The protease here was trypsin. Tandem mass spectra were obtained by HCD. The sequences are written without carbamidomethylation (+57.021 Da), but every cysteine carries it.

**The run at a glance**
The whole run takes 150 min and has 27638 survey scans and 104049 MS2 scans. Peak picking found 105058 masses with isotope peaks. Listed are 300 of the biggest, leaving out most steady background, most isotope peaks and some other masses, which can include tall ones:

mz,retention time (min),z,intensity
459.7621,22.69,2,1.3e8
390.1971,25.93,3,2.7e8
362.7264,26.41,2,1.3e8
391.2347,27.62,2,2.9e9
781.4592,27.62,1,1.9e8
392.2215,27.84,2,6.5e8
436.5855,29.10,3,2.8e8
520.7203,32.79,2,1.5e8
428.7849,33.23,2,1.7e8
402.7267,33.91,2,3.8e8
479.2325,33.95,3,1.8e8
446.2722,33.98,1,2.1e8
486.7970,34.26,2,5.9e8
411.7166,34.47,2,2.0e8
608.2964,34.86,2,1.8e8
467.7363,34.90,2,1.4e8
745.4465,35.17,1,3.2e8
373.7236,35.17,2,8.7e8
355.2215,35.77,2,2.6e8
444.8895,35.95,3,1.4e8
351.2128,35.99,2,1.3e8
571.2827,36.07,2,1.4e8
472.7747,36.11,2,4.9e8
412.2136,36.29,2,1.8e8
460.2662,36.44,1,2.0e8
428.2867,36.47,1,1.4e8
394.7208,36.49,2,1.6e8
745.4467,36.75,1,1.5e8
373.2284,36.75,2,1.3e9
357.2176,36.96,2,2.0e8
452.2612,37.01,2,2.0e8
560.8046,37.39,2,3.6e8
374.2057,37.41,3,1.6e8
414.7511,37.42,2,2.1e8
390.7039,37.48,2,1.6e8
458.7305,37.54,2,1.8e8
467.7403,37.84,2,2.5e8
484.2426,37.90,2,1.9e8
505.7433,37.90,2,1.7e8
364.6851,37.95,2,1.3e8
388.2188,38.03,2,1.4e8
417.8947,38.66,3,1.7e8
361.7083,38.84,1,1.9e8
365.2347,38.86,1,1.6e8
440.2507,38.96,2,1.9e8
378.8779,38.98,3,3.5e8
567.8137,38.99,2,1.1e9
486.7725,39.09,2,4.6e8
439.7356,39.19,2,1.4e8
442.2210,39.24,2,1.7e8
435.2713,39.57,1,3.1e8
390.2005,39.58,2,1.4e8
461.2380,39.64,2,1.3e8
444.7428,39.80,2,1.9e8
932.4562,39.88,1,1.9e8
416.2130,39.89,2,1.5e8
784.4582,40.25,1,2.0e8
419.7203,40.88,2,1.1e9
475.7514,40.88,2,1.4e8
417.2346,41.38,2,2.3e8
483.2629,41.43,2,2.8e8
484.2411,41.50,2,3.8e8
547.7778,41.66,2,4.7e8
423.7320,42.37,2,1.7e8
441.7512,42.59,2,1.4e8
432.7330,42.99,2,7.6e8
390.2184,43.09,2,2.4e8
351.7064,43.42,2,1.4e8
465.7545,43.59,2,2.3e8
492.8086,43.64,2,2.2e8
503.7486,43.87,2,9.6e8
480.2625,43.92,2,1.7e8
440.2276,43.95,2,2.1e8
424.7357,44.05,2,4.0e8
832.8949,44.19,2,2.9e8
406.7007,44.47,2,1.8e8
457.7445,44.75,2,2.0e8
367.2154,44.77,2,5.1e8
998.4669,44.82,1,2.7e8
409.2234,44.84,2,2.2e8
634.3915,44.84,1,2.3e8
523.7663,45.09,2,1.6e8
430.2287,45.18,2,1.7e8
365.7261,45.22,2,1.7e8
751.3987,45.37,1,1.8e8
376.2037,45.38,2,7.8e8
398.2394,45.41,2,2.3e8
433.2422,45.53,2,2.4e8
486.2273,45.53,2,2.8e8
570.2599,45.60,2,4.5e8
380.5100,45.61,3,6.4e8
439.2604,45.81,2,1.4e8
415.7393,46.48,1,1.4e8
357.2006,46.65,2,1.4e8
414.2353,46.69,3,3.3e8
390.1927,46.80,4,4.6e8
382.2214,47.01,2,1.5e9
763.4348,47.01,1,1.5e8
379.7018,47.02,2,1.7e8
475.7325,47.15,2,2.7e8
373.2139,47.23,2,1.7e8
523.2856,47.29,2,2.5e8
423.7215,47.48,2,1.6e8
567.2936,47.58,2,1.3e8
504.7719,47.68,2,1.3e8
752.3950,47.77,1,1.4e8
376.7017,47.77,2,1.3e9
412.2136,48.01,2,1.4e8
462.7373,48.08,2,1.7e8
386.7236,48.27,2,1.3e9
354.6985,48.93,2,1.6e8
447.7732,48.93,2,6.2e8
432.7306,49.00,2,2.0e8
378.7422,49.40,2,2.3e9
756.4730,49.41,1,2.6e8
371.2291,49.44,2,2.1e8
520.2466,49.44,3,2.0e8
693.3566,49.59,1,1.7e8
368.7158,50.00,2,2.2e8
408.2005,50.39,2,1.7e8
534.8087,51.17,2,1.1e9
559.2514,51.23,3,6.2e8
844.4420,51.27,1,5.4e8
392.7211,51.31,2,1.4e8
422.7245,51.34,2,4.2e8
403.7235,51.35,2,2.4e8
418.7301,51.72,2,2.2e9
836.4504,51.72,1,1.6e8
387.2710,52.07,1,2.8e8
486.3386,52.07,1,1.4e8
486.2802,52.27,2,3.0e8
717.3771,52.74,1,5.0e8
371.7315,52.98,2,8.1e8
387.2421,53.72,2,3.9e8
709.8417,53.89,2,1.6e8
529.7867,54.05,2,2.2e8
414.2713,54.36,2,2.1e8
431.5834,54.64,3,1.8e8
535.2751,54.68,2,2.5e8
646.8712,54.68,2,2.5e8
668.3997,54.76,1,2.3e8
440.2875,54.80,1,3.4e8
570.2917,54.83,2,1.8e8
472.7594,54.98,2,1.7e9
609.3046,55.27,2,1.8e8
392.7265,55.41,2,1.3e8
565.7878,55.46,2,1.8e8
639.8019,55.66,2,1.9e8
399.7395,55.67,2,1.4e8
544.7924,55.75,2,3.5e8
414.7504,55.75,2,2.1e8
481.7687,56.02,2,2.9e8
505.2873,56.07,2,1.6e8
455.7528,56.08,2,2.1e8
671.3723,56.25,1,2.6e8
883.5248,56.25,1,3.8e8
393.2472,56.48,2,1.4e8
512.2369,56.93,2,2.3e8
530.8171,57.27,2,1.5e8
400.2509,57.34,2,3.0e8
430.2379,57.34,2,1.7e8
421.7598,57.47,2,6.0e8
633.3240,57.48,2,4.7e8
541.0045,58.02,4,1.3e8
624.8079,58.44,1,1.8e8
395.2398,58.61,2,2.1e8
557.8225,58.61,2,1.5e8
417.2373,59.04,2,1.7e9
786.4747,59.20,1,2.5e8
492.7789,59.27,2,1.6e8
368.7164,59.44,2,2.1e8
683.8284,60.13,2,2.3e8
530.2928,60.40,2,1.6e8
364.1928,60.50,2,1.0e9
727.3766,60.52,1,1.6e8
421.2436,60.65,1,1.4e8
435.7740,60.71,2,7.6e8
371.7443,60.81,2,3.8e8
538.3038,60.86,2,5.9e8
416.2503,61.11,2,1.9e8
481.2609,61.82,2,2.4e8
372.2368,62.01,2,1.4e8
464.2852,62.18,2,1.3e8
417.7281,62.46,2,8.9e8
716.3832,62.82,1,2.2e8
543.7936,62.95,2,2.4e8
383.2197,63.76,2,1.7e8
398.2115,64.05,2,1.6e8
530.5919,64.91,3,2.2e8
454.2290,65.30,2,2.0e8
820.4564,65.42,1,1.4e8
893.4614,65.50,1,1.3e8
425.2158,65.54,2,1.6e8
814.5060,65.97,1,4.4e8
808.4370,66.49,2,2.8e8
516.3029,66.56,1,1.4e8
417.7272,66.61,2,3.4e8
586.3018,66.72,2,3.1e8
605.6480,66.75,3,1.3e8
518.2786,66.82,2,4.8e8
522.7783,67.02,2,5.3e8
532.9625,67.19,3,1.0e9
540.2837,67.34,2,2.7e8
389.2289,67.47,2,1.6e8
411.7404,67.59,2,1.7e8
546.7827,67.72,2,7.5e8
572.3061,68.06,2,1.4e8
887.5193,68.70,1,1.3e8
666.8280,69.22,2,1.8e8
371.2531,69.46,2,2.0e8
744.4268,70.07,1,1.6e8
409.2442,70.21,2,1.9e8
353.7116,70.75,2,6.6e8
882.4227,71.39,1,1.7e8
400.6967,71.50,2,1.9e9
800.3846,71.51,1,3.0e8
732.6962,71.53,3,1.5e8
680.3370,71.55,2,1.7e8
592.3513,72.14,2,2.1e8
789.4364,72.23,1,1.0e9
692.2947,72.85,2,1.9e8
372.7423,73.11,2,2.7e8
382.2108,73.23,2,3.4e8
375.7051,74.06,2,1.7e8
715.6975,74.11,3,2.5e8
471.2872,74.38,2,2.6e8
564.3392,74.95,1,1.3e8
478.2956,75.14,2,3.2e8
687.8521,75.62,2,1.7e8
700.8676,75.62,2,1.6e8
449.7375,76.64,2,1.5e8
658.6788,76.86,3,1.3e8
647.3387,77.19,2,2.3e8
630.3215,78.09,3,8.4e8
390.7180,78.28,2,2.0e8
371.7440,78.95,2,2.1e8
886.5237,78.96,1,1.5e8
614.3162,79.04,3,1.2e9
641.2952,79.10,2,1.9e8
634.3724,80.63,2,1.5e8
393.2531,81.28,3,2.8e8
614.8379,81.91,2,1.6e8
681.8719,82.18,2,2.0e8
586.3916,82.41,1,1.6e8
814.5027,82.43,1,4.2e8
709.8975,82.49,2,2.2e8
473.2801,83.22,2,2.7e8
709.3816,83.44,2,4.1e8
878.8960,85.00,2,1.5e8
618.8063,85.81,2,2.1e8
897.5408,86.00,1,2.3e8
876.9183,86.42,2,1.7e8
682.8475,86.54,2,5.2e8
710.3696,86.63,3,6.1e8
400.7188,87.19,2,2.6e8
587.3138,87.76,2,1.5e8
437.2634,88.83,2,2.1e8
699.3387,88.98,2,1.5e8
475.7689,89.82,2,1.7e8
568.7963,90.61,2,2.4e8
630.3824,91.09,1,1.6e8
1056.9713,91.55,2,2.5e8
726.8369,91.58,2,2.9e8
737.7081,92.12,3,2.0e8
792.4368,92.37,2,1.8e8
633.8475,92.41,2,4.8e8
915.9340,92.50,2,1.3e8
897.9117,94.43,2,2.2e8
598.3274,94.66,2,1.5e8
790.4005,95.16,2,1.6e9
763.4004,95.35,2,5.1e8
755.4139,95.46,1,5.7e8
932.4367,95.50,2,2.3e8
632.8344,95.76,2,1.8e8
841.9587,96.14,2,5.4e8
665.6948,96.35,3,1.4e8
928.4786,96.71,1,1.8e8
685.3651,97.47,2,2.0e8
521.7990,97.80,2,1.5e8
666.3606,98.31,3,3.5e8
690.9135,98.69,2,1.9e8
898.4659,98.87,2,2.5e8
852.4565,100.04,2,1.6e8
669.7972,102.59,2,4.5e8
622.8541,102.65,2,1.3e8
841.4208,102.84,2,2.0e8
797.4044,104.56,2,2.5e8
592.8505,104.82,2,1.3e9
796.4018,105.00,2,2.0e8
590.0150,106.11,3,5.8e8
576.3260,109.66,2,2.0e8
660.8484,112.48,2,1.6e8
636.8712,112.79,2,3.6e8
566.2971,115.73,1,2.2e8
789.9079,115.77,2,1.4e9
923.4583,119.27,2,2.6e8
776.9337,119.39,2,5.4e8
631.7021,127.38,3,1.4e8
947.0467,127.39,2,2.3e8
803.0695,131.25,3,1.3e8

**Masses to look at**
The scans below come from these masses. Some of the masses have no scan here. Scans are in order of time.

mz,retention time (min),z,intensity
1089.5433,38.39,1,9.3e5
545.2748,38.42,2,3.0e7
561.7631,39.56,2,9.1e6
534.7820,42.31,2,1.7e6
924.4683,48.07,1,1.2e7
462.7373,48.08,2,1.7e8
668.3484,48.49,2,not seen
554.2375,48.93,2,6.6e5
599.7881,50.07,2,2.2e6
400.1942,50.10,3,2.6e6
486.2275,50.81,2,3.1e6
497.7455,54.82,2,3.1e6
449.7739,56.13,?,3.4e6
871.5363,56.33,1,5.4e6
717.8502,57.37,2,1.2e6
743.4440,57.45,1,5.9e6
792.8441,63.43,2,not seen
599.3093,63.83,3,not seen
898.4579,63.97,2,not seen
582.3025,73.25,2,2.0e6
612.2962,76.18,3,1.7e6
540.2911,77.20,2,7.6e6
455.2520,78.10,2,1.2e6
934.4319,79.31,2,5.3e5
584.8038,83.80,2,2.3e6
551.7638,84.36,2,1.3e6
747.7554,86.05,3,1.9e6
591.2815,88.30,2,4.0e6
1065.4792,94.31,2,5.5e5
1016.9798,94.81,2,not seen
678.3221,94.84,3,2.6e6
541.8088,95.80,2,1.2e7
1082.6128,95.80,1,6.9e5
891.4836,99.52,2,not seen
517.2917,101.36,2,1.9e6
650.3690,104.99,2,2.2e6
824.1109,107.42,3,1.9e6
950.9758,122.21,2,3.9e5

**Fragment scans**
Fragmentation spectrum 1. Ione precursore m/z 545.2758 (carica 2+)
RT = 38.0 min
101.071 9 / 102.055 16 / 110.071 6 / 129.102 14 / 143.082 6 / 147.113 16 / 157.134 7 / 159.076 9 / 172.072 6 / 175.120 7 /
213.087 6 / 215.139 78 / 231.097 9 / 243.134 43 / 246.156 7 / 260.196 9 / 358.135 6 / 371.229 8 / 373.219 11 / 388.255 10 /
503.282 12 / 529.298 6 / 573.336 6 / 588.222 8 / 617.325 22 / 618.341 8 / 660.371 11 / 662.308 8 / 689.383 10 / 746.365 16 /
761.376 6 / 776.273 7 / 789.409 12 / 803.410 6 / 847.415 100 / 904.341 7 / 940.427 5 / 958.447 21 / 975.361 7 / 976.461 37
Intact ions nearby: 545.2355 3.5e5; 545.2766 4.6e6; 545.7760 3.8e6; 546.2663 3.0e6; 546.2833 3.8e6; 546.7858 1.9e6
Explained peaks: y1 +K 147.113; y2 +L 260.196; y3 +Q 388.255; y4 +D 503.282; y5 +N 617.325; y6 +E 746.365; y7 +T 847.415; y8 +E 976.461; b2 +IE 243.134; y1-H2O 129.102; y3-NH3 371.229; y8-H2O 958.447; a2 215.139; ET-H2O internal 213.087; ET internal 231.097; NDQ internal 358.135; imm(Q) 101.071; imm(E) 102.055
Proposed sequence: IETENDQLK (prob. 0.99)

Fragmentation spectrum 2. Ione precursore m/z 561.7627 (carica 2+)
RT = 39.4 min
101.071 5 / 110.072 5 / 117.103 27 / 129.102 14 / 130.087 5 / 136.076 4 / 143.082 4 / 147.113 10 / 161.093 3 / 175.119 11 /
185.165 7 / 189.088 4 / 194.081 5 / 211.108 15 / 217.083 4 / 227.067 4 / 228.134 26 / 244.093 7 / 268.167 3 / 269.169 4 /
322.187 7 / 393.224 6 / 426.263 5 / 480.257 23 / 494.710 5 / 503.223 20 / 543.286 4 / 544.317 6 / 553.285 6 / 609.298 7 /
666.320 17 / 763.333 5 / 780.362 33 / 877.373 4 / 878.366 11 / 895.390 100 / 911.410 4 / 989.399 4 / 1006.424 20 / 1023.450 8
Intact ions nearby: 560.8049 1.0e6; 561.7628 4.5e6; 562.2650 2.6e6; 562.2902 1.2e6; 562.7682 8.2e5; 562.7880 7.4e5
Explained peaks: y1 +R 175.119; y2 +F 322.187; y3 +A 393.224; y4 +S 480.257; y5 +E 609.298; y6 +G 666.320; y7 +N 780.362; y8 +D 895.390; y9 +Q 1023.450; b2 +VQ 228.134; y7-NH3 763.333; y8-H2O 877.373; y8-NH3 878.366; y9-NH3 1006.424; y9-H2O++ 503.223; b2-NH3 211.108; ES-CO internal 189.088; ES internal 217.083; QD internal 244.093; imm(Q) 101.071
Proposed sequence: VQDNGESAFR (prob. 0.99)

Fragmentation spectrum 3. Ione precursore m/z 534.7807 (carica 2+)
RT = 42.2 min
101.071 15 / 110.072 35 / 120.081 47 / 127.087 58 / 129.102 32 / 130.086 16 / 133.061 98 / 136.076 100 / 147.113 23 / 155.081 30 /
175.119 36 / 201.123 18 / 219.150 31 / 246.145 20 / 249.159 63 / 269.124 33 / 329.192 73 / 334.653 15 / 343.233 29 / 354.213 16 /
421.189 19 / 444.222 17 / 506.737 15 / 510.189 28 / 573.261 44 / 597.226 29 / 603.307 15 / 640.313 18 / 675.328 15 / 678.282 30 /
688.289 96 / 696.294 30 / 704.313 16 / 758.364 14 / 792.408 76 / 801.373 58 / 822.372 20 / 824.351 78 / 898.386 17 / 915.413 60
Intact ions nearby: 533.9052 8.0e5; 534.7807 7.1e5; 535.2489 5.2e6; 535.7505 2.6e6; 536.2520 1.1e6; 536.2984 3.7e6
Explained peaks: y1 +K 147.113; y3 +PV 343.233; y8 792.408; y1-H2O 129.102; y1-NH3 130.086; a2 249.159; imm(Y) 136.076
Proposed sequence: YLSSSSTPVK (prob. 0.90)
Likely also present: GPNLDEDGPR/2 at m/z 535.25, with b2 155.081; y1 175.119; b3 269.124; y3 329.192; y4 444.222; y5 573.261; y6 688.289; y7 801.373; y8 915.413

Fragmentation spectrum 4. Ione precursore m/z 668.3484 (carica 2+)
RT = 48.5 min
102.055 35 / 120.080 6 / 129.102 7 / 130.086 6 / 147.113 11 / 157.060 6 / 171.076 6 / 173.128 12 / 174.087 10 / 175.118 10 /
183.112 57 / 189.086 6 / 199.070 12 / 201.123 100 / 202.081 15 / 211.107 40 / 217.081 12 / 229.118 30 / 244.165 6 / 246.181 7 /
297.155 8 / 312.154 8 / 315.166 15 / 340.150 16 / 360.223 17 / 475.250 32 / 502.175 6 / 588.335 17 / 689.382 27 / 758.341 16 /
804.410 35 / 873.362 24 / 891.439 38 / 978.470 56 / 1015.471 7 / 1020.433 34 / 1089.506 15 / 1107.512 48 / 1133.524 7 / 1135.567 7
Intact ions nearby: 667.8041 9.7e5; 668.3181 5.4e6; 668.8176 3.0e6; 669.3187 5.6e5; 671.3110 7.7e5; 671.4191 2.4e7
Explained peaks: -
Proposed sequence: not identified

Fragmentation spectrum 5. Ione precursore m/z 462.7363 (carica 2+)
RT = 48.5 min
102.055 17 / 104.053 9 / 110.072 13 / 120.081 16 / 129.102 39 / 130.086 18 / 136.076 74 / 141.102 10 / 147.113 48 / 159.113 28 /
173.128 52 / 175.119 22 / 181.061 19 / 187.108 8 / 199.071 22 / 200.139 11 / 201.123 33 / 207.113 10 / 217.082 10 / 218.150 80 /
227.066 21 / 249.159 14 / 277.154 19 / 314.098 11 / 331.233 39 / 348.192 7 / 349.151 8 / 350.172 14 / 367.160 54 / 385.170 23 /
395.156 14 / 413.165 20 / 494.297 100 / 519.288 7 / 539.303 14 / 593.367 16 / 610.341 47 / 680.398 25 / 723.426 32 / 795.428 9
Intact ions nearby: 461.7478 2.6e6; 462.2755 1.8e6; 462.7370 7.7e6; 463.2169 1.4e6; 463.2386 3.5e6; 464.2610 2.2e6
Explained peaks: y1 +K 147.113; y2 +A 218.150; y3 +L 331.233; y4 +Y 494.297; y5 +V 593.367; y6 +S 680.398; y7 +D 795.428; y1-H2O 129.102; y1-NH3 130.086; y2-H2O 200.139; y2-NH3 201.123; b2-H2O 227.066; b3-H2O 314.098; b4-H2O 413.165; a1 102.055; a2 217.082; SV-CO internal 159.113; SV internal 187.108; YL-CO internal 249.159; YL internal 277.154; YLA internal 348.192; SVY internal 350.172; imm(Y) 136.076
Proposed sequence: EDSVYLAK (prob. 0.99)

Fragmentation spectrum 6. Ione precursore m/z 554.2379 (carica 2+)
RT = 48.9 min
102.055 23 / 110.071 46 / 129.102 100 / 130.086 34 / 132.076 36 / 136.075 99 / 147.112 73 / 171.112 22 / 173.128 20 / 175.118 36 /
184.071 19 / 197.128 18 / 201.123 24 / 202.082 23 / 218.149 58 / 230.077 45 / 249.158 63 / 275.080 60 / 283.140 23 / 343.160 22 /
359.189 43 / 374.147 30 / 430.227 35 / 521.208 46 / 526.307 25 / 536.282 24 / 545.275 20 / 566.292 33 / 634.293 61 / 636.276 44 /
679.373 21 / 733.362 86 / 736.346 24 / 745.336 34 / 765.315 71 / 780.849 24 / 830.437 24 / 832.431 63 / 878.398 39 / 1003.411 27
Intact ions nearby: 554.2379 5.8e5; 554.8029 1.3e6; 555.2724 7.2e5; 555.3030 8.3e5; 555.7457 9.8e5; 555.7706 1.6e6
Explained peaks: y1 +R 175.118; y5 636.276; y6 +E 765.315; y7 +L 878.398; b2 +ND 230.077; b3 +L 343.160; a2 202.082; imm(E) 102.055
Proposed sequence: NDLEDQMSR (prob. 0.99)
Likely also present: NCVVLGCER/2 at m/z 553.76, with b2 275.080; b3 374.147; y4 521.208; y5 634.293; y6 733.362; y7 832.431

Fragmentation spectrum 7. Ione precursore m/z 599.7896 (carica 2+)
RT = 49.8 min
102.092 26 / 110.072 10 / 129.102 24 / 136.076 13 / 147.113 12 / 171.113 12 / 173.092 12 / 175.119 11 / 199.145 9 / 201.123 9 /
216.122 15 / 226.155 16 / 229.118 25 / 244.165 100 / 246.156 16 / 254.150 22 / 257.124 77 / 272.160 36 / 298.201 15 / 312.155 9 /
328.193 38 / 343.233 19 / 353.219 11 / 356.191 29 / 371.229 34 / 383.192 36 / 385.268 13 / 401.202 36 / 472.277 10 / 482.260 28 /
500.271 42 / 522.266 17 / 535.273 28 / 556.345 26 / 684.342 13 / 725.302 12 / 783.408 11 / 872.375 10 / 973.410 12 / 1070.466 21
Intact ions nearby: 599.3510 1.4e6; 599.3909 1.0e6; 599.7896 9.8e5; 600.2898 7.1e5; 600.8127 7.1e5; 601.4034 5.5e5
Explained peaks: y1 +R 175.119; y2 +A 246.156; y6 725.302; y7 +F 872.375; y8 +T 973.410; y9 +P 1070.466; b2 +KP 226.155
Proposed sequence: KPTFFGCDAR (prob. 0.90)

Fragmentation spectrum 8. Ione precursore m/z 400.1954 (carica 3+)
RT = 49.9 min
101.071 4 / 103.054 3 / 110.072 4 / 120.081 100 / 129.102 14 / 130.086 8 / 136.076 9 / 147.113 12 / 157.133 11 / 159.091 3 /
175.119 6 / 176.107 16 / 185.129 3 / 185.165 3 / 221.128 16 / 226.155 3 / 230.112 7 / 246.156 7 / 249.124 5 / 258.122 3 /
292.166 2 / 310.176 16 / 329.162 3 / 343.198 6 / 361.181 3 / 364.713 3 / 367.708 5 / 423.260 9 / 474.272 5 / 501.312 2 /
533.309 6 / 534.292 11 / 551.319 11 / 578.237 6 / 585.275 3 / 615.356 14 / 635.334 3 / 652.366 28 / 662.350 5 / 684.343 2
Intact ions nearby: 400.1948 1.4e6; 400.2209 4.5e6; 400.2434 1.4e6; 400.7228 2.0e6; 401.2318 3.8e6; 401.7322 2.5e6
The same neutral mass as scan 7, in a different charge state and at about the same time. The peaks in common include that scan's b2, y1 and y2.
Explained peaks: y1 +R 175.119; y2 +A 246.156; y3 +D 361.181; y5 +GC 578.237; b2 +KP 226.155; b4 +TF 474.272; b3-NH3 310.176; imm(F) 120.081
Proposed sequence: KPTFFGCDAR (prob. 0.99)

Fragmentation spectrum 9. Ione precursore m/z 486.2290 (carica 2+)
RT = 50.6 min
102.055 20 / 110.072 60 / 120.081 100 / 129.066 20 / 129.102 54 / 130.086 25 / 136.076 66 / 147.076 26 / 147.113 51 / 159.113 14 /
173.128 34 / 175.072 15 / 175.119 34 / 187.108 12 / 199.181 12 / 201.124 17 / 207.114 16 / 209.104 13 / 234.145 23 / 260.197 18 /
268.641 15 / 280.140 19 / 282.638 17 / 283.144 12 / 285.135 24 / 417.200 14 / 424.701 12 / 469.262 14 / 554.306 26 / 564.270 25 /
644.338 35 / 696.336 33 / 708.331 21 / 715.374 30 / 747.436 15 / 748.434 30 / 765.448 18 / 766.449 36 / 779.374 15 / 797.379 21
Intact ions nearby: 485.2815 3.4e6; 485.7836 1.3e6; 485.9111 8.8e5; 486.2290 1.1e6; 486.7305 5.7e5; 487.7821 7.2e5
Explained peaks: y1 +K 147.113; y2 +L 260.197; y5 +CEF 696.336; y6 +T 797.379; b2 +SS 175.072; y1-H2O 129.102; y1-NH3 130.086; y6-H2O 779.374; a2 147.076; imm(E) 102.055; imm(F) 120.081
Proposed sequence: SSTCEFLK (prob. 0.95)

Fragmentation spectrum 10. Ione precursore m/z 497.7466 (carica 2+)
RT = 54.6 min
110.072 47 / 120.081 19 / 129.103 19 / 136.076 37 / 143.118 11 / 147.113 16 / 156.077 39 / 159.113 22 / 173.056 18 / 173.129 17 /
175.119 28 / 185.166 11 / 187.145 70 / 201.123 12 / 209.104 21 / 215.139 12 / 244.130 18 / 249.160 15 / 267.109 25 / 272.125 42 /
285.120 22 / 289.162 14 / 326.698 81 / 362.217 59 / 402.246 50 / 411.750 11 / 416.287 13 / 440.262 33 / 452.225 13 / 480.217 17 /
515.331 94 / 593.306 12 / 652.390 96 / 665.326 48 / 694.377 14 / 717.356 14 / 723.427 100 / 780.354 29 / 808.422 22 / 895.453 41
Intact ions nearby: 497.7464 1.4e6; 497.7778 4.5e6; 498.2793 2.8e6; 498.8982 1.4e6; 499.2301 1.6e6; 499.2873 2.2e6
Explained peaks: y1 +R 175.119; y5 665.326; y6 +D 780.354; b2 +TI 215.139; a2 187.145; imm(Y) 136.076
Proposed sequence: TIDPTEYR (prob. 0.55); or something else (prob. 0.45)

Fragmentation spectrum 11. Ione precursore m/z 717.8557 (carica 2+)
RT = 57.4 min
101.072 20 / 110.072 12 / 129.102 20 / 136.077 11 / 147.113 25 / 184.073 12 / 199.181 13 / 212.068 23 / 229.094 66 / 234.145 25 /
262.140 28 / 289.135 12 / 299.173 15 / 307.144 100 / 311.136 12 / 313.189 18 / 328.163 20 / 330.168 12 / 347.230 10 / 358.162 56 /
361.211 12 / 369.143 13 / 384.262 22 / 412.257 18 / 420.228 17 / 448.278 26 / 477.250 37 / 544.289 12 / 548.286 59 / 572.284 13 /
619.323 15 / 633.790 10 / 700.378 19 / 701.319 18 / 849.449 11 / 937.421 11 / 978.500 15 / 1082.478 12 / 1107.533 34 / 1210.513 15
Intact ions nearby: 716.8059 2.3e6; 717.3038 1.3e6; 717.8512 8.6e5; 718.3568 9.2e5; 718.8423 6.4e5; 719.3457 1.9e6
Explained peaks: y1 +K 147.113; y2 +S 234.145; y3 +I 347.230; y4 +T 448.278; y7 +CQI 849.449; y8 +E 978.500; y9 +E 1107.533; b2 +NN 229.094; b3 +V 328.163; y1-H2O 129.102; b2-NH3 212.068; b3-NH3 311.136; VEE internal 358.162; imm(Q) 101.072
Proposed sequence: NNVEECQITISK (prob. 0.90)

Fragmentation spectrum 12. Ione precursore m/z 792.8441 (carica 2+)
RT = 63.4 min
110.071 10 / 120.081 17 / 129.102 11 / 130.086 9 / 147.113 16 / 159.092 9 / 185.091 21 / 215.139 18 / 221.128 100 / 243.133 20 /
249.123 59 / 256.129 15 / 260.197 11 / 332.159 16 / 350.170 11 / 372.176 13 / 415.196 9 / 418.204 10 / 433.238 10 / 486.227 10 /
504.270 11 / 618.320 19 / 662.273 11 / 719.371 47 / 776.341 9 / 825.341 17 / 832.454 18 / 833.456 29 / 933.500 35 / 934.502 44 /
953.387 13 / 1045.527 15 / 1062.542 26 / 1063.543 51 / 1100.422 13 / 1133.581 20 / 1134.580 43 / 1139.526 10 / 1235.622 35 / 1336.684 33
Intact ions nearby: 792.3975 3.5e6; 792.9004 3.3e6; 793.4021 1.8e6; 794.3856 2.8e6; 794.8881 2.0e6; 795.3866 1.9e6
Explained peaks: y3 +NER 418.204; y5 +ED 662.273; y6 +Y 825.341; y7 +Q 953.387; y8 +M[Oxidation] 1100.422; b2 +LE 243.133; b3 +E 372.176; a2 215.139
Proposed sequence: LEELM[Oxidation]QYEDNER (prob. 0.90)

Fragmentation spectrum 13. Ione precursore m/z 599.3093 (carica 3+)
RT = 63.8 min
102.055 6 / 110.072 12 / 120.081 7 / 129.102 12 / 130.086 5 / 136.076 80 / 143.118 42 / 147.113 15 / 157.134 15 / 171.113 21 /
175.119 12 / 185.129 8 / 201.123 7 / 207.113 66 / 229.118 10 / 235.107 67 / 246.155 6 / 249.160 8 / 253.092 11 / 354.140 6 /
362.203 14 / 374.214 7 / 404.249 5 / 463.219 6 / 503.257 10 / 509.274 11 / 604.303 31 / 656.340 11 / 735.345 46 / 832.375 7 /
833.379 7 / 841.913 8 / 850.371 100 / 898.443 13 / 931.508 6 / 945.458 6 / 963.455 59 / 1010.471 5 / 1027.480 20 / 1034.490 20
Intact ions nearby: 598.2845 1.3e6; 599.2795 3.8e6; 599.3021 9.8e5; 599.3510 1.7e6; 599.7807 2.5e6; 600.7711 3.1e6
Explained peaks: y1 +K 147.113; y4 +TGV 404.249; y9 931.508; y16++ 841.913; b2 +IA 185.129; y1-H2O 129.102; y1-NH3 130.086; a2 157.134; imm(E) 102.055; imm(H) 110.072
Proposed sequence: IATNHAQEGGNWLTGVK (prob. 0.85); or something else (prob. 0.15)

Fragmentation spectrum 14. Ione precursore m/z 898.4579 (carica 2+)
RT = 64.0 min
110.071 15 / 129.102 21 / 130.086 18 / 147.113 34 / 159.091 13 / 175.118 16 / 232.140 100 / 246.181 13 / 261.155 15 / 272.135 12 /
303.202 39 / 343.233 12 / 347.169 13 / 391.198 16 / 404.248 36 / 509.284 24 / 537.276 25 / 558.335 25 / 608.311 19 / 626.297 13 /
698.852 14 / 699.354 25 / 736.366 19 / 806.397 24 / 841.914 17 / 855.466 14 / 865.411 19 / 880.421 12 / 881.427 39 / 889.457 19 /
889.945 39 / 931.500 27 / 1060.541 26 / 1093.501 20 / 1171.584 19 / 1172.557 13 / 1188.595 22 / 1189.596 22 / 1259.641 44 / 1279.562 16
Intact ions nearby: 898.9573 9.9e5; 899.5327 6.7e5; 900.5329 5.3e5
The same neutral mass as scan 13, at another charge and at about the same time. The peaks in common include that scan's y1, y4, y9 and y16++.
Explained peaks: y1 +K 147.113; y2 +V 246.181; y3 +G 303.202; y4 +T 404.248; y9 931.500; y10 +E 1060.541; y11 +Q 1188.595; y12 +A 1259.641; y13++ +H 698.852; y15++ +TN 806.397; y16++ +A 841.914; b5 537.276; b6 +A 608.311; b7 +Q 736.366; b8 +E 865.411; b11 +GGN 1093.501; b12 +W 1279.562; y1-H2O 129.102; y1-NH3 130.086; y11-NH3 1171.584; a5 509.284; prec-H2O++ 889.457; prec-NH3++ 889.945; imm(H) 110.071; imm(W) 159.091; y11 M+1 1189.596
Proposed sequence: IATNHAQEGGNWLTGVK (prob. 0.99)

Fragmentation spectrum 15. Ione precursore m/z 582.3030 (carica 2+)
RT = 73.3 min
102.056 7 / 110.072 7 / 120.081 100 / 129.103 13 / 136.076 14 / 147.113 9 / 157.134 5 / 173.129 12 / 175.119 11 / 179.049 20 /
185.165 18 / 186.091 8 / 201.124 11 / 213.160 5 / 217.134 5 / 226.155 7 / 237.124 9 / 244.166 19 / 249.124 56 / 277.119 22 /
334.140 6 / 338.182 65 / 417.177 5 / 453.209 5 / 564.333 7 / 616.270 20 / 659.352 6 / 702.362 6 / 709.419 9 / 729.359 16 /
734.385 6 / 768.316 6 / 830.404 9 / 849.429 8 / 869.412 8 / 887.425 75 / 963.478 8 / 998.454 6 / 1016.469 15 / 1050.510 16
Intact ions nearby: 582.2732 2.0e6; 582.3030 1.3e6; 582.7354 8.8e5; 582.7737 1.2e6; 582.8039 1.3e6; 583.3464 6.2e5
Explained peaks: y1 +K 147.113; y2 +P 244.166; y6 702.362; y7 +F 849.429; y8 +N 963.478; y9 +S 1050.510; b2 +IS 201.124; y1-H2O 129.103; y2-H2O 226.155; a2 173.129; imm(E) 102.056; imm(F) 120.081
Proposed sequence: ISNFEDTLPK (prob. 0.99)
Likely also present: FEGTIYDYR/2 at m/z 582.27, with y1 175.119; b2 277.119; b3 334.140; y2 338.182; y3 453.209; y4 616.270; y5 729.359; y6 830.404; y7 887.425; y8 1016.469

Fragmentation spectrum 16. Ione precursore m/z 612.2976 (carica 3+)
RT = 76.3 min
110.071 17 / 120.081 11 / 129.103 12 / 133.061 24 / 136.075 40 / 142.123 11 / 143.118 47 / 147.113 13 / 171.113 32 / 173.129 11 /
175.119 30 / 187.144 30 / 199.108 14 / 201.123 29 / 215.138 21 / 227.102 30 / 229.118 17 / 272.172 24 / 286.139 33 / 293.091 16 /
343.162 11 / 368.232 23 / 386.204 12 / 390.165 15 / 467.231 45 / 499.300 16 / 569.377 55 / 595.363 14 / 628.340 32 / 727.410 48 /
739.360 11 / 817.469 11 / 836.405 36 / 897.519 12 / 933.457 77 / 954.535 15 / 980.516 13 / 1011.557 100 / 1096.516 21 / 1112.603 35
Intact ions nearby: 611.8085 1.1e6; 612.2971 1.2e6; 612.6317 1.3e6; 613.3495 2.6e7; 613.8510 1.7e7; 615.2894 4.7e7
Explained peaks: y1 +R 175.119; y6 836.405; y7 +P 933.457; y7++ 467.231; b2 +AV 171.113; b3 +D 286.139; b7 739.360; a2 143.118; DLN internal 343.162; PEY internal 390.165; imm(H) 110.071; imm(Y) 136.075
Proposed sequence: AVDLNPEYPPTYYHR (prob. 0.99)

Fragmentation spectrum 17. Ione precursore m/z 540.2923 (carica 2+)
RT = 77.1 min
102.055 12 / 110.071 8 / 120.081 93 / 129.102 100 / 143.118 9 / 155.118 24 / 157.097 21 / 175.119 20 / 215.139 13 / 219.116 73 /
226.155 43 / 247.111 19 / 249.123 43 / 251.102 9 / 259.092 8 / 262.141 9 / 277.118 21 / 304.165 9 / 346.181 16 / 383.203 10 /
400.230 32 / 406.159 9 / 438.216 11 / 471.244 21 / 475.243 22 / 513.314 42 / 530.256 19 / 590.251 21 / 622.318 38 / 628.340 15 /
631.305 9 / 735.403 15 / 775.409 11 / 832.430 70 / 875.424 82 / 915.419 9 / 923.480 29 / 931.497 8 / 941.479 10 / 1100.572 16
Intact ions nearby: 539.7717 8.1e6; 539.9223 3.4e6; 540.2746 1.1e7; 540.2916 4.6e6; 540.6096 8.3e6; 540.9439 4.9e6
Explained peaks: y2 +DK 262.141; y6 622.318; y7 +I 735.403; y9 +ST 923.480; b2 +GV 157.097; a2 129.102; imm(F) 120.081
Proposed sequence: GVSTIFGGVDK (prob. 0.90)

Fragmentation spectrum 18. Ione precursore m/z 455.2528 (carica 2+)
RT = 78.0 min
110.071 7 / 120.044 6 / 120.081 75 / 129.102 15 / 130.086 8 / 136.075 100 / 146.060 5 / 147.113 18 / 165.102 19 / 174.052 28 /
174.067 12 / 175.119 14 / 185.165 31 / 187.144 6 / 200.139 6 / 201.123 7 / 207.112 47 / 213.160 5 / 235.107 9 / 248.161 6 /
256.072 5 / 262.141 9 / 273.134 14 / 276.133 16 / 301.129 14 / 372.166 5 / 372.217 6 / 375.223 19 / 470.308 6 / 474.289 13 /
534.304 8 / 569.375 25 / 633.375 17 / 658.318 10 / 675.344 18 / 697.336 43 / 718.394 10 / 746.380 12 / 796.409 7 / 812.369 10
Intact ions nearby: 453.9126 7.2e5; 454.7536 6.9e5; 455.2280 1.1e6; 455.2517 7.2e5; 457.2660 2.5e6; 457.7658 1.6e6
Explained peaks: y1 +R 175.119; y6 697.336; y7 +V 796.409; b2 +LV 213.160; a2 185.165; imm(F) 120.081
Proposed sequence: LVGGFFNR (prob. 0.55); or something else (prob. 0.45)

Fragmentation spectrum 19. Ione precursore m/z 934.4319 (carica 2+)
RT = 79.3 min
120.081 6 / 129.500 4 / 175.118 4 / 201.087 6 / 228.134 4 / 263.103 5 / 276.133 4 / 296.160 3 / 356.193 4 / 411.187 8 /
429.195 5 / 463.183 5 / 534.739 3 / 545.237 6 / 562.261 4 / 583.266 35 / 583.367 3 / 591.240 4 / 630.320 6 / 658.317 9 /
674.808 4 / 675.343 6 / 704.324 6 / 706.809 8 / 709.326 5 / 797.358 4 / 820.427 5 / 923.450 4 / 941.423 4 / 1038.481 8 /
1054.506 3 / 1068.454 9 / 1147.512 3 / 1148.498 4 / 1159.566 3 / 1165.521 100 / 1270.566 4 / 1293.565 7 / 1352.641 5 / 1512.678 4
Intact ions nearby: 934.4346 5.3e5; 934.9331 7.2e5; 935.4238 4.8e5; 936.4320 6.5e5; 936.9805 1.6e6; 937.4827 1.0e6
Explained peaks: y1 +R 175.118; y7 709.326; y9 +TL 923.450; y10 +D 1038.481; y13 +SNI 1352.641; y14 +C 1512.678; b2 +IN 228.134; b3 +Q 356.193
Proposed sequence: INQCSNIDTLSSAMGTR (prob. 0.90)

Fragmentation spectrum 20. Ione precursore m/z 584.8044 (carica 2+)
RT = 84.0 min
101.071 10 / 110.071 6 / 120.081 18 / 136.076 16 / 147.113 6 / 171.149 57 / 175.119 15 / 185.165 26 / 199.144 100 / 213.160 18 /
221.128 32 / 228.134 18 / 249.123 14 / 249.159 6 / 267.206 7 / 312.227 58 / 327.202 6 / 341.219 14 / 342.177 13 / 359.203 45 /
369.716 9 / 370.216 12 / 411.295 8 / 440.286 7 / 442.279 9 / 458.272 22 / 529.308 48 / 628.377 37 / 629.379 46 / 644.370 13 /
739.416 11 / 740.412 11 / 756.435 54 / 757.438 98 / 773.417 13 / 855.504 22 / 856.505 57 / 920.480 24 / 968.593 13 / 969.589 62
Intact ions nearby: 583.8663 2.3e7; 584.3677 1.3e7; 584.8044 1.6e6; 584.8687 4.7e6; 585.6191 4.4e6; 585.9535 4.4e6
Explained peaks: y1 +R 175.119; y4 +PIG 442.279; y6 +TT 644.370; y7 +E 773.417; y8 +F 920.480; b2 +TF 249.123; a2 221.128; imm(F) 120.081
Proposed sequence: TFFETTPIGR (prob. 0.90)

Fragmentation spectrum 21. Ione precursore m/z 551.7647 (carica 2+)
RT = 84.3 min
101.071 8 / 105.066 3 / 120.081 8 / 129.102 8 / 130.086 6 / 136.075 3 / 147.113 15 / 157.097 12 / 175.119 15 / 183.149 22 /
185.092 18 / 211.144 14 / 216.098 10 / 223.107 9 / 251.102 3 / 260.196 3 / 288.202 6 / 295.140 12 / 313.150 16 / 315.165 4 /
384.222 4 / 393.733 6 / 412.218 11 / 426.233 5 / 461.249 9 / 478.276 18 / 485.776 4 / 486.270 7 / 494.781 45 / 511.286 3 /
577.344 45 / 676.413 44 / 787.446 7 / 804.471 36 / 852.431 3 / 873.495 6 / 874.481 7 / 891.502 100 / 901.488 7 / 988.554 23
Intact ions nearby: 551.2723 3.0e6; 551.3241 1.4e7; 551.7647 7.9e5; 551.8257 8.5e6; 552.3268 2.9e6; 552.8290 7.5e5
Explained peaks: -
Proposed sequence: not identified

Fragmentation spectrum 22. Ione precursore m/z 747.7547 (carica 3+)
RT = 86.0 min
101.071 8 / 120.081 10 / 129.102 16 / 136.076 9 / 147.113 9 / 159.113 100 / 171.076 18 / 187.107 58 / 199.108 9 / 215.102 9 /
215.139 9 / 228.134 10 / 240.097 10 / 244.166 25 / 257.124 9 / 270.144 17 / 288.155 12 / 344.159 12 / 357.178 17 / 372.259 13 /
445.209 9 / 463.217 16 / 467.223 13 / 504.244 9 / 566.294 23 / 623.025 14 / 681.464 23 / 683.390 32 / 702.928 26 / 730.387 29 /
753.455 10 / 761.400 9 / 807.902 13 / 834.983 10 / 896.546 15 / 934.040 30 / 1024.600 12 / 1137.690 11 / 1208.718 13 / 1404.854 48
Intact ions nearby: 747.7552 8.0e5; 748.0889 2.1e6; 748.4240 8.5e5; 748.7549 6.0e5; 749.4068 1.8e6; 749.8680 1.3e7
Explained peaks: y1 +K 147.113; y2 +P 244.166; y3 +K 372.259; y6 +PVL 681.464; y8 +NT 896.546; y9 +Q 1024.600; y10 +L 1137.690; y11 +A 1208.718; y13 +PV 1404.854; y13++ 702.928; y14++ +T 753.455; y15++ +Y 834.983; y17++ +PT 934.040; b2 +SV 187.107; b3 +T 288.155; y1-H2O 129.102; b3-H2O 270.144; b4-H2O 357.178; a2 159.113; PT internal 199.108; PTYT internal 463.217; imm(Q) 101.071; imm(Y) 136.076
Proposed sequence: SVTSPTYTPVALQNTPVLKPK (prob. 0.99)

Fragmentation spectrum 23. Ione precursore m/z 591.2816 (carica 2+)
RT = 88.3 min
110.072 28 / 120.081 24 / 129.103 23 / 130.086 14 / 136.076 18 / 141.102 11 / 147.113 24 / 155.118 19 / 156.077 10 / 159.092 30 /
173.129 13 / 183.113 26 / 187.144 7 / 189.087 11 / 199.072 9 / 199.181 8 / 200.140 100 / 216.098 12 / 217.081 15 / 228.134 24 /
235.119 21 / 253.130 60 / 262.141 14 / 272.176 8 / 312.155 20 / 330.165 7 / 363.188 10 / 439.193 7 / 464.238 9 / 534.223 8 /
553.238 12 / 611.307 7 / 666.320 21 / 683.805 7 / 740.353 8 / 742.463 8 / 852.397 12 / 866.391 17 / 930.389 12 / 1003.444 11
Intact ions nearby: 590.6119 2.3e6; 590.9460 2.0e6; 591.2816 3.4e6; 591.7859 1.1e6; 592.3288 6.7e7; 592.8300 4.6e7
Explained peaks: y1 +H 156.077; y2 +P 253.130; y4 +GE 439.193; y5 +N 553.238; y6 +L 666.320; y7 +W 852.397; b2 +DT 217.081; b3 +L 330.165; y2-H2O 235.119; b2-H2O 199.072; b3-H2O 312.155; a2 189.087; imm(H) 110.072; imm(W) 159.092
Proposed sequence: DTLWLNGEPH (prob. 0.99)

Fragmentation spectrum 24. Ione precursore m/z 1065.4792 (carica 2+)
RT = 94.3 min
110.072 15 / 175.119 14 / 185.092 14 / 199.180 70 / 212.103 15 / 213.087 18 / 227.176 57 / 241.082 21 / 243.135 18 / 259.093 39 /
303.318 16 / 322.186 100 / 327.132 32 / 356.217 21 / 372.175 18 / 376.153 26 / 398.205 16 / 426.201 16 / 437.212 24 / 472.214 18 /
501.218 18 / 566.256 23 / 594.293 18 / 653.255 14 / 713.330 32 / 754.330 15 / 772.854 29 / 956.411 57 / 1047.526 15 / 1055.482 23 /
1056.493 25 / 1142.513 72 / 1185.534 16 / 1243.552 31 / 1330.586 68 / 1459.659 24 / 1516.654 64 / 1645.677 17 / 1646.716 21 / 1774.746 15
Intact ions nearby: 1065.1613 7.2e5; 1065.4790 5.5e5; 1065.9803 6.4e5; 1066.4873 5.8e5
Explained peaks: y1 +R 175.119; y2 +F 322.186; y3 +D 437.212; y4 +E 566.256; y5 +F 713.330; y7 +NE 956.411; y8 +V 1055.482; y9 +S 1142.513; y10 +T 1243.552; y11 +S 1330.586; y12 +E 1459.659; y13 +G 1516.654; y14 +E 1645.677; y15 +E 1774.746; b2 +II 227.176; b3 +E 356.217; a2 199.180; prec-H2O++ 1056.493; EE-H2O internal 241.082; IE internal 243.135; EE internal 259.093; IEE internal 372.175; IEEE internal 501.218
Proposed sequence: IIEEEGESTSVNEFEDFR (prob. 0.99)

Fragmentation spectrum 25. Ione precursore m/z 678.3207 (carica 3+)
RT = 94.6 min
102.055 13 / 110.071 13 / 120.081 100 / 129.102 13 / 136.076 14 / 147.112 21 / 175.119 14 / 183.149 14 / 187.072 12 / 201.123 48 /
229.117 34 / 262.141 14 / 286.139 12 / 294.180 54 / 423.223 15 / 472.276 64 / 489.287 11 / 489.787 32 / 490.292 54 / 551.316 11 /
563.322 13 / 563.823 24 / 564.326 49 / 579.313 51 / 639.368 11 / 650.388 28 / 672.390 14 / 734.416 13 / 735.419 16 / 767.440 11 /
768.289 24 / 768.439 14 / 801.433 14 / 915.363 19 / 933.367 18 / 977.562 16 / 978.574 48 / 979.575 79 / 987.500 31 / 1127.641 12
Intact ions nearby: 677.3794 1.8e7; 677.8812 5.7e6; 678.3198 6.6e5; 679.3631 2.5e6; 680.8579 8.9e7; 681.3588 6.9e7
Explained peaks: y1 +K 147.112; y2 +D 262.141; y4 +PL 472.276; y6 +SL 672.390; y7 +E 801.433; y9 +GE 987.500; b7 933.367; y1-H2O 129.102; b6-H2O 768.289; b7-H2O 915.363; a1 102.055; imm(H) 110.071; imm(F) 120.081
Proposed sequence: EEFEHNFIGEESLPLDK (prob. 0.90)

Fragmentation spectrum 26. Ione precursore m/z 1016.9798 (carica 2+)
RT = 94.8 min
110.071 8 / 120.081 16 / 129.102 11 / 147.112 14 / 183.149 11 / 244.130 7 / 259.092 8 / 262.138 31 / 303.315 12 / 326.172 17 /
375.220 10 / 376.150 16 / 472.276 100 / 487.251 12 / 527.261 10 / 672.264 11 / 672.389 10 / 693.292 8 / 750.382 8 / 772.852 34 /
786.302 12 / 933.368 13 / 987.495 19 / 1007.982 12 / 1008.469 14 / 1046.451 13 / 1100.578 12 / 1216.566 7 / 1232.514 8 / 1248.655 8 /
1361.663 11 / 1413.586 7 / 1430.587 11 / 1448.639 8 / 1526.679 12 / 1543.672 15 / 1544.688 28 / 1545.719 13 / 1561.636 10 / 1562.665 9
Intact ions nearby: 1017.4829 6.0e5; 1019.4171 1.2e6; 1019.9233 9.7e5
Same neutral mass as scan 25, in a different charge state and at about the same time. Shared peaks include scan 25's b7, y1, y2, y4, y6 and y9.
Explained peaks: y1 +K 147.112; y2 +D 262.138; y3 +L 375.220; y4 +P 472.276; y6 +SL 672.389; y9 +GEE 987.495; y10 +I 1100.578; b2 +EE 259.092; b5 +FEH 672.264; b6 +N 786.302; b7 +F 933.368; b8 +I 1046.451; b10 +GE 1232.514; y1-H2O 129.102; y2-H2O 244.130; b12-H2O 1430.587; b13-H2O 1543.672; prec-NH3++ 1008.469; PLD internal 326.172; imm(H) 110.071; imm(F) 120.081
Proposed sequence: EEFEHNFIGEESLPLDK (prob. 0.99)

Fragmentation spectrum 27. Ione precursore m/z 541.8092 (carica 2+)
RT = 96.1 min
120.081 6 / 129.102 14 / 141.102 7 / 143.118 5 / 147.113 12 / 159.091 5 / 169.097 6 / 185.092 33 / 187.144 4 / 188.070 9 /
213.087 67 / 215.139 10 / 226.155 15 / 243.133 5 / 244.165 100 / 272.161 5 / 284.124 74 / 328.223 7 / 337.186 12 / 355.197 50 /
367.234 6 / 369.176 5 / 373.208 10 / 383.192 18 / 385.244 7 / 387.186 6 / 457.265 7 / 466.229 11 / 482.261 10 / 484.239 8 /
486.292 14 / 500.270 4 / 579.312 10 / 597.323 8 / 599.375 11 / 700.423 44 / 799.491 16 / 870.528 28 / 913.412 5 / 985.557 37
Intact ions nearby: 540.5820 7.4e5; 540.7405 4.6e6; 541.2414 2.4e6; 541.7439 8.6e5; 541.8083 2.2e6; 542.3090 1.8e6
Explained peaks: y1 +K 147.113; y2 +P 244.165; y3 +E 373.208; y4 +L 486.292; y5 +I 599.375; b4 387.186; b5 +P 484.239; b6 +I 597.323; y1-H2O 129.102; y2-H2O 226.155; y3-H2O 355.197; b4-H2O 369.176; b5-H2O 466.229; b6-H2O 579.312; GEP internal 284.124
Proposed sequence: LSGEPILEPK (prob. 0.99)

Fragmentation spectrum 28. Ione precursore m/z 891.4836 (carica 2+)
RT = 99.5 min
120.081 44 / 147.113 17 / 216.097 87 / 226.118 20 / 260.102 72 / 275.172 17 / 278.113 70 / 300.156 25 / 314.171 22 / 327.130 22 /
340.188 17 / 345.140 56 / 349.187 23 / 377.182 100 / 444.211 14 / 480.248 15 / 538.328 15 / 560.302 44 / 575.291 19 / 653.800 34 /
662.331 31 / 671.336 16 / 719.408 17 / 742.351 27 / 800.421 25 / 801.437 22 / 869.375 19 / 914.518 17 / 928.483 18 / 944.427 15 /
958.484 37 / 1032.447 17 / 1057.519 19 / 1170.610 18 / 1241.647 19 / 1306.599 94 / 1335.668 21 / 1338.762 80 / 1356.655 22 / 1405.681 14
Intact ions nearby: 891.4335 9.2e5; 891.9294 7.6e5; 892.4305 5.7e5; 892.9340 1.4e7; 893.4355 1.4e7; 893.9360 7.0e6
Explained peaks: y1 +K 147.113; y6 560.302; y8 +IQ 801.437; y9 +I 914.518; y13 1338.762; y14++ +V 719.408; b2 +NT 216.097; b3 +E 345.140; b4 +V 444.211; y7-NH3 671.336; b3-H2O 327.130
Proposed sequence: NTEVPVDIIIQPSAASK (prob. 0.90)

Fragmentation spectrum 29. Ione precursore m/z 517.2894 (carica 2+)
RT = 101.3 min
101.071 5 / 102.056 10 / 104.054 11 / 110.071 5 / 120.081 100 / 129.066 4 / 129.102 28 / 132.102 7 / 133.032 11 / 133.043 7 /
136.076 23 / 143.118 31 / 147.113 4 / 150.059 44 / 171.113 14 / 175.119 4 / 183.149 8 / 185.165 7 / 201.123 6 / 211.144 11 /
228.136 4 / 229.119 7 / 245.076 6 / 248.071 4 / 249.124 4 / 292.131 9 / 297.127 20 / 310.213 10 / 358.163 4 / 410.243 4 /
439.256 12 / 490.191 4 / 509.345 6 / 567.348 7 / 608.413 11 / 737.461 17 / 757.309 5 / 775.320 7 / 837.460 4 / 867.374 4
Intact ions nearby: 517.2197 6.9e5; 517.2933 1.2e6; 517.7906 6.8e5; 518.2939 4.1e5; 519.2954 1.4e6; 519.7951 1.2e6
Explained peaks: y1 +M 150.059; y2 +F 297.127; b2 +GL 171.113; b5 +KPI 509.345; b6 +V 608.413; b7 +E 737.461; a2 143.118; PI-CO internal 183.149; VE-CO internal 201.123; PI internal 211.144; VE internal 229.119; PIV internal 310.213; PIVE internal 439.256; imm(E) 102.056; imm(M) 104.054; imm(F) 120.081
Proposed sequence: GLKPIVEFM (prob. 0.99)

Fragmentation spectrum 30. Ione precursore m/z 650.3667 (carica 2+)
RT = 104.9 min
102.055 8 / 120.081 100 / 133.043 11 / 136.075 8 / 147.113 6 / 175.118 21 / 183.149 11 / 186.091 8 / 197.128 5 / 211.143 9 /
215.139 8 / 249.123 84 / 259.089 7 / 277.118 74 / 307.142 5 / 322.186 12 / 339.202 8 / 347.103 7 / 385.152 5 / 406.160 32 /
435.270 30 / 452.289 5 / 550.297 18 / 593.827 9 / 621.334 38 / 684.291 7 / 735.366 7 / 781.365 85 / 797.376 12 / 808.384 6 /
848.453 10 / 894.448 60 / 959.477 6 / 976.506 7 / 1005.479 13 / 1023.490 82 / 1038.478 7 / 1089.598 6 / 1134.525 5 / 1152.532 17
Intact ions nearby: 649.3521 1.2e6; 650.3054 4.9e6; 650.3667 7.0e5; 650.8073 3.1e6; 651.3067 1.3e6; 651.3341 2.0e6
Explained peaks: y1 +K 147.113; y2 +C 307.142; y6 735.366; y7 +L 848.453; y8 +Q 976.506; y9 +L 1089.598; y10++ +P 593.827; b2 +LP 211.143; b4 +LQ 452.289; y8-NH3 959.477; a2 183.149; imm(C(cam)) 133.043
Proposed sequence: LPLQLLDVTCK (prob. 0.90)

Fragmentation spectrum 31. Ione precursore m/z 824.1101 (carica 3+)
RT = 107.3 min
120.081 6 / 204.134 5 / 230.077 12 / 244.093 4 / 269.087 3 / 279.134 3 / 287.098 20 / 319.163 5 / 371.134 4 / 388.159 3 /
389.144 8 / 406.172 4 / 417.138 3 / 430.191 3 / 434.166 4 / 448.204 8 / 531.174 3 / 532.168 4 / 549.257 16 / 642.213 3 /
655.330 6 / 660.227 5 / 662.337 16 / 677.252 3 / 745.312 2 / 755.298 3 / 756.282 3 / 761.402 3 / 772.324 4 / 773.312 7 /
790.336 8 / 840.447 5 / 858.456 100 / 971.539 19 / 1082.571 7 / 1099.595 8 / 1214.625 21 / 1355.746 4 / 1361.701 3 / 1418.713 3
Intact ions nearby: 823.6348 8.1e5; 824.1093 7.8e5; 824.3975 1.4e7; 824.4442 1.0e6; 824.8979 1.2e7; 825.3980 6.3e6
Explained peaks: y12 1355.746; b12-H2O++ 662.337; imm(F) 120.081
Proposed sequence: QAFLADQNKVPENEAILLDTLK (prob. 0.60); or something else (prob. 0.40)

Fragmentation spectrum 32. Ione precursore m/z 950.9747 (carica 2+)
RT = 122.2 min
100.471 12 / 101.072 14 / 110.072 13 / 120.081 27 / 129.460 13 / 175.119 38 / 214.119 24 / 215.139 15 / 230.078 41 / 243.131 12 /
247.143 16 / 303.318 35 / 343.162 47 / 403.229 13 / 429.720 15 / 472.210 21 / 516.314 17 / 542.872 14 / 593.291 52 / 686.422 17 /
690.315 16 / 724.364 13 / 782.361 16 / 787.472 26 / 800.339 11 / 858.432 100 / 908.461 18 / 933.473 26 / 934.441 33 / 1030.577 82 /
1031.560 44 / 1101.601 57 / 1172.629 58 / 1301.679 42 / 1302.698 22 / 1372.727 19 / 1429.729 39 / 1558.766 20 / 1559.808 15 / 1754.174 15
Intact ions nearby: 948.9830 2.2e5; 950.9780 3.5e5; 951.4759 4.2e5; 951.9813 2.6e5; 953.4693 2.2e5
Explained peaks: y1 +R 175.119; y3 +LD 403.229; y4 +L 516.314; y6 +GI 686.422; y7 +T 787.472; y9 +GW 1030.577; y10 +A 1101.601; y11 +A 1172.629; y12 +E 1301.679; y13 +A 1372.727; y14 +G 1429.729; y15 +E 1558.766; b2 +ND 230.078; b3 +L 343.162; b4 +E 472.210; b8 800.339
Proposed sequence: NDLEGAEAAGWTGILLDR (prob. 0.99)

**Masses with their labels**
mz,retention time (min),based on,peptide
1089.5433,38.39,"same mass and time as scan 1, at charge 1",IETENDQLK
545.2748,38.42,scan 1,IETENDQLK
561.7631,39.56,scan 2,VQDNGESAFR
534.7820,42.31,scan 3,YLSSSSTPVK
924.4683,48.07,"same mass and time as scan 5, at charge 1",EDSVYLAK
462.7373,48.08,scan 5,EDSVYLAK
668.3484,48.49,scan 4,unknown
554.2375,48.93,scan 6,NDLEDQMSR
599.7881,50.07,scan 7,KPTFFGCDAR
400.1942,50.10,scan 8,KPTFFGCDAR
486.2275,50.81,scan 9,SSTCEFLK
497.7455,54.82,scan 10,TIDPTEYR (uncertain)
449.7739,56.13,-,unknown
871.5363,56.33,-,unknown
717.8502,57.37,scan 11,NNVEECQITISK
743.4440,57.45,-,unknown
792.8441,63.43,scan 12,LEELM[Oxidation]QYEDNER
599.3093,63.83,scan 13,IATNHAQEGGNWLTGVK
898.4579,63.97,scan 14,IATNHAQEGGNWLTGVK
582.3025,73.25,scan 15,ISNFEDTLPK
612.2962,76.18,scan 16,AVDLNPEYPPTYYHR
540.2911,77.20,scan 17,GVSTIFGGVDK
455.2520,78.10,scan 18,LVGGFFNR (uncertain)
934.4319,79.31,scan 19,INQCSNIDTLSSAMGTR
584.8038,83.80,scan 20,TFFETTPIGR
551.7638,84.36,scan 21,unknown
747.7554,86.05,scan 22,SVTSPTYTPVALQNTPVLKPK
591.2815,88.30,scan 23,DTLWLNGEPH
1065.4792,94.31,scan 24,IIEEEGESTSVNEFEDFR
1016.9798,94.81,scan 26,EEFEHNFIGEESLPLDK
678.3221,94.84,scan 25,EEFEHNFIGEESLPLDK
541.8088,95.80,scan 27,LSGEPILEPK
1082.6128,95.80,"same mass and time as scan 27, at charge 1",LSGEPILEPK
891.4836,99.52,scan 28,NTEVPVDIIIQPSAASK
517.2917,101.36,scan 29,GLKPIVEFM
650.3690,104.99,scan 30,LPLQLLDVTCK
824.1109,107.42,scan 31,QAFLADQNKVPENEAILLDTLK (uncertain)
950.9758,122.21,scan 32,NDLEGAEAAGWTGILLDR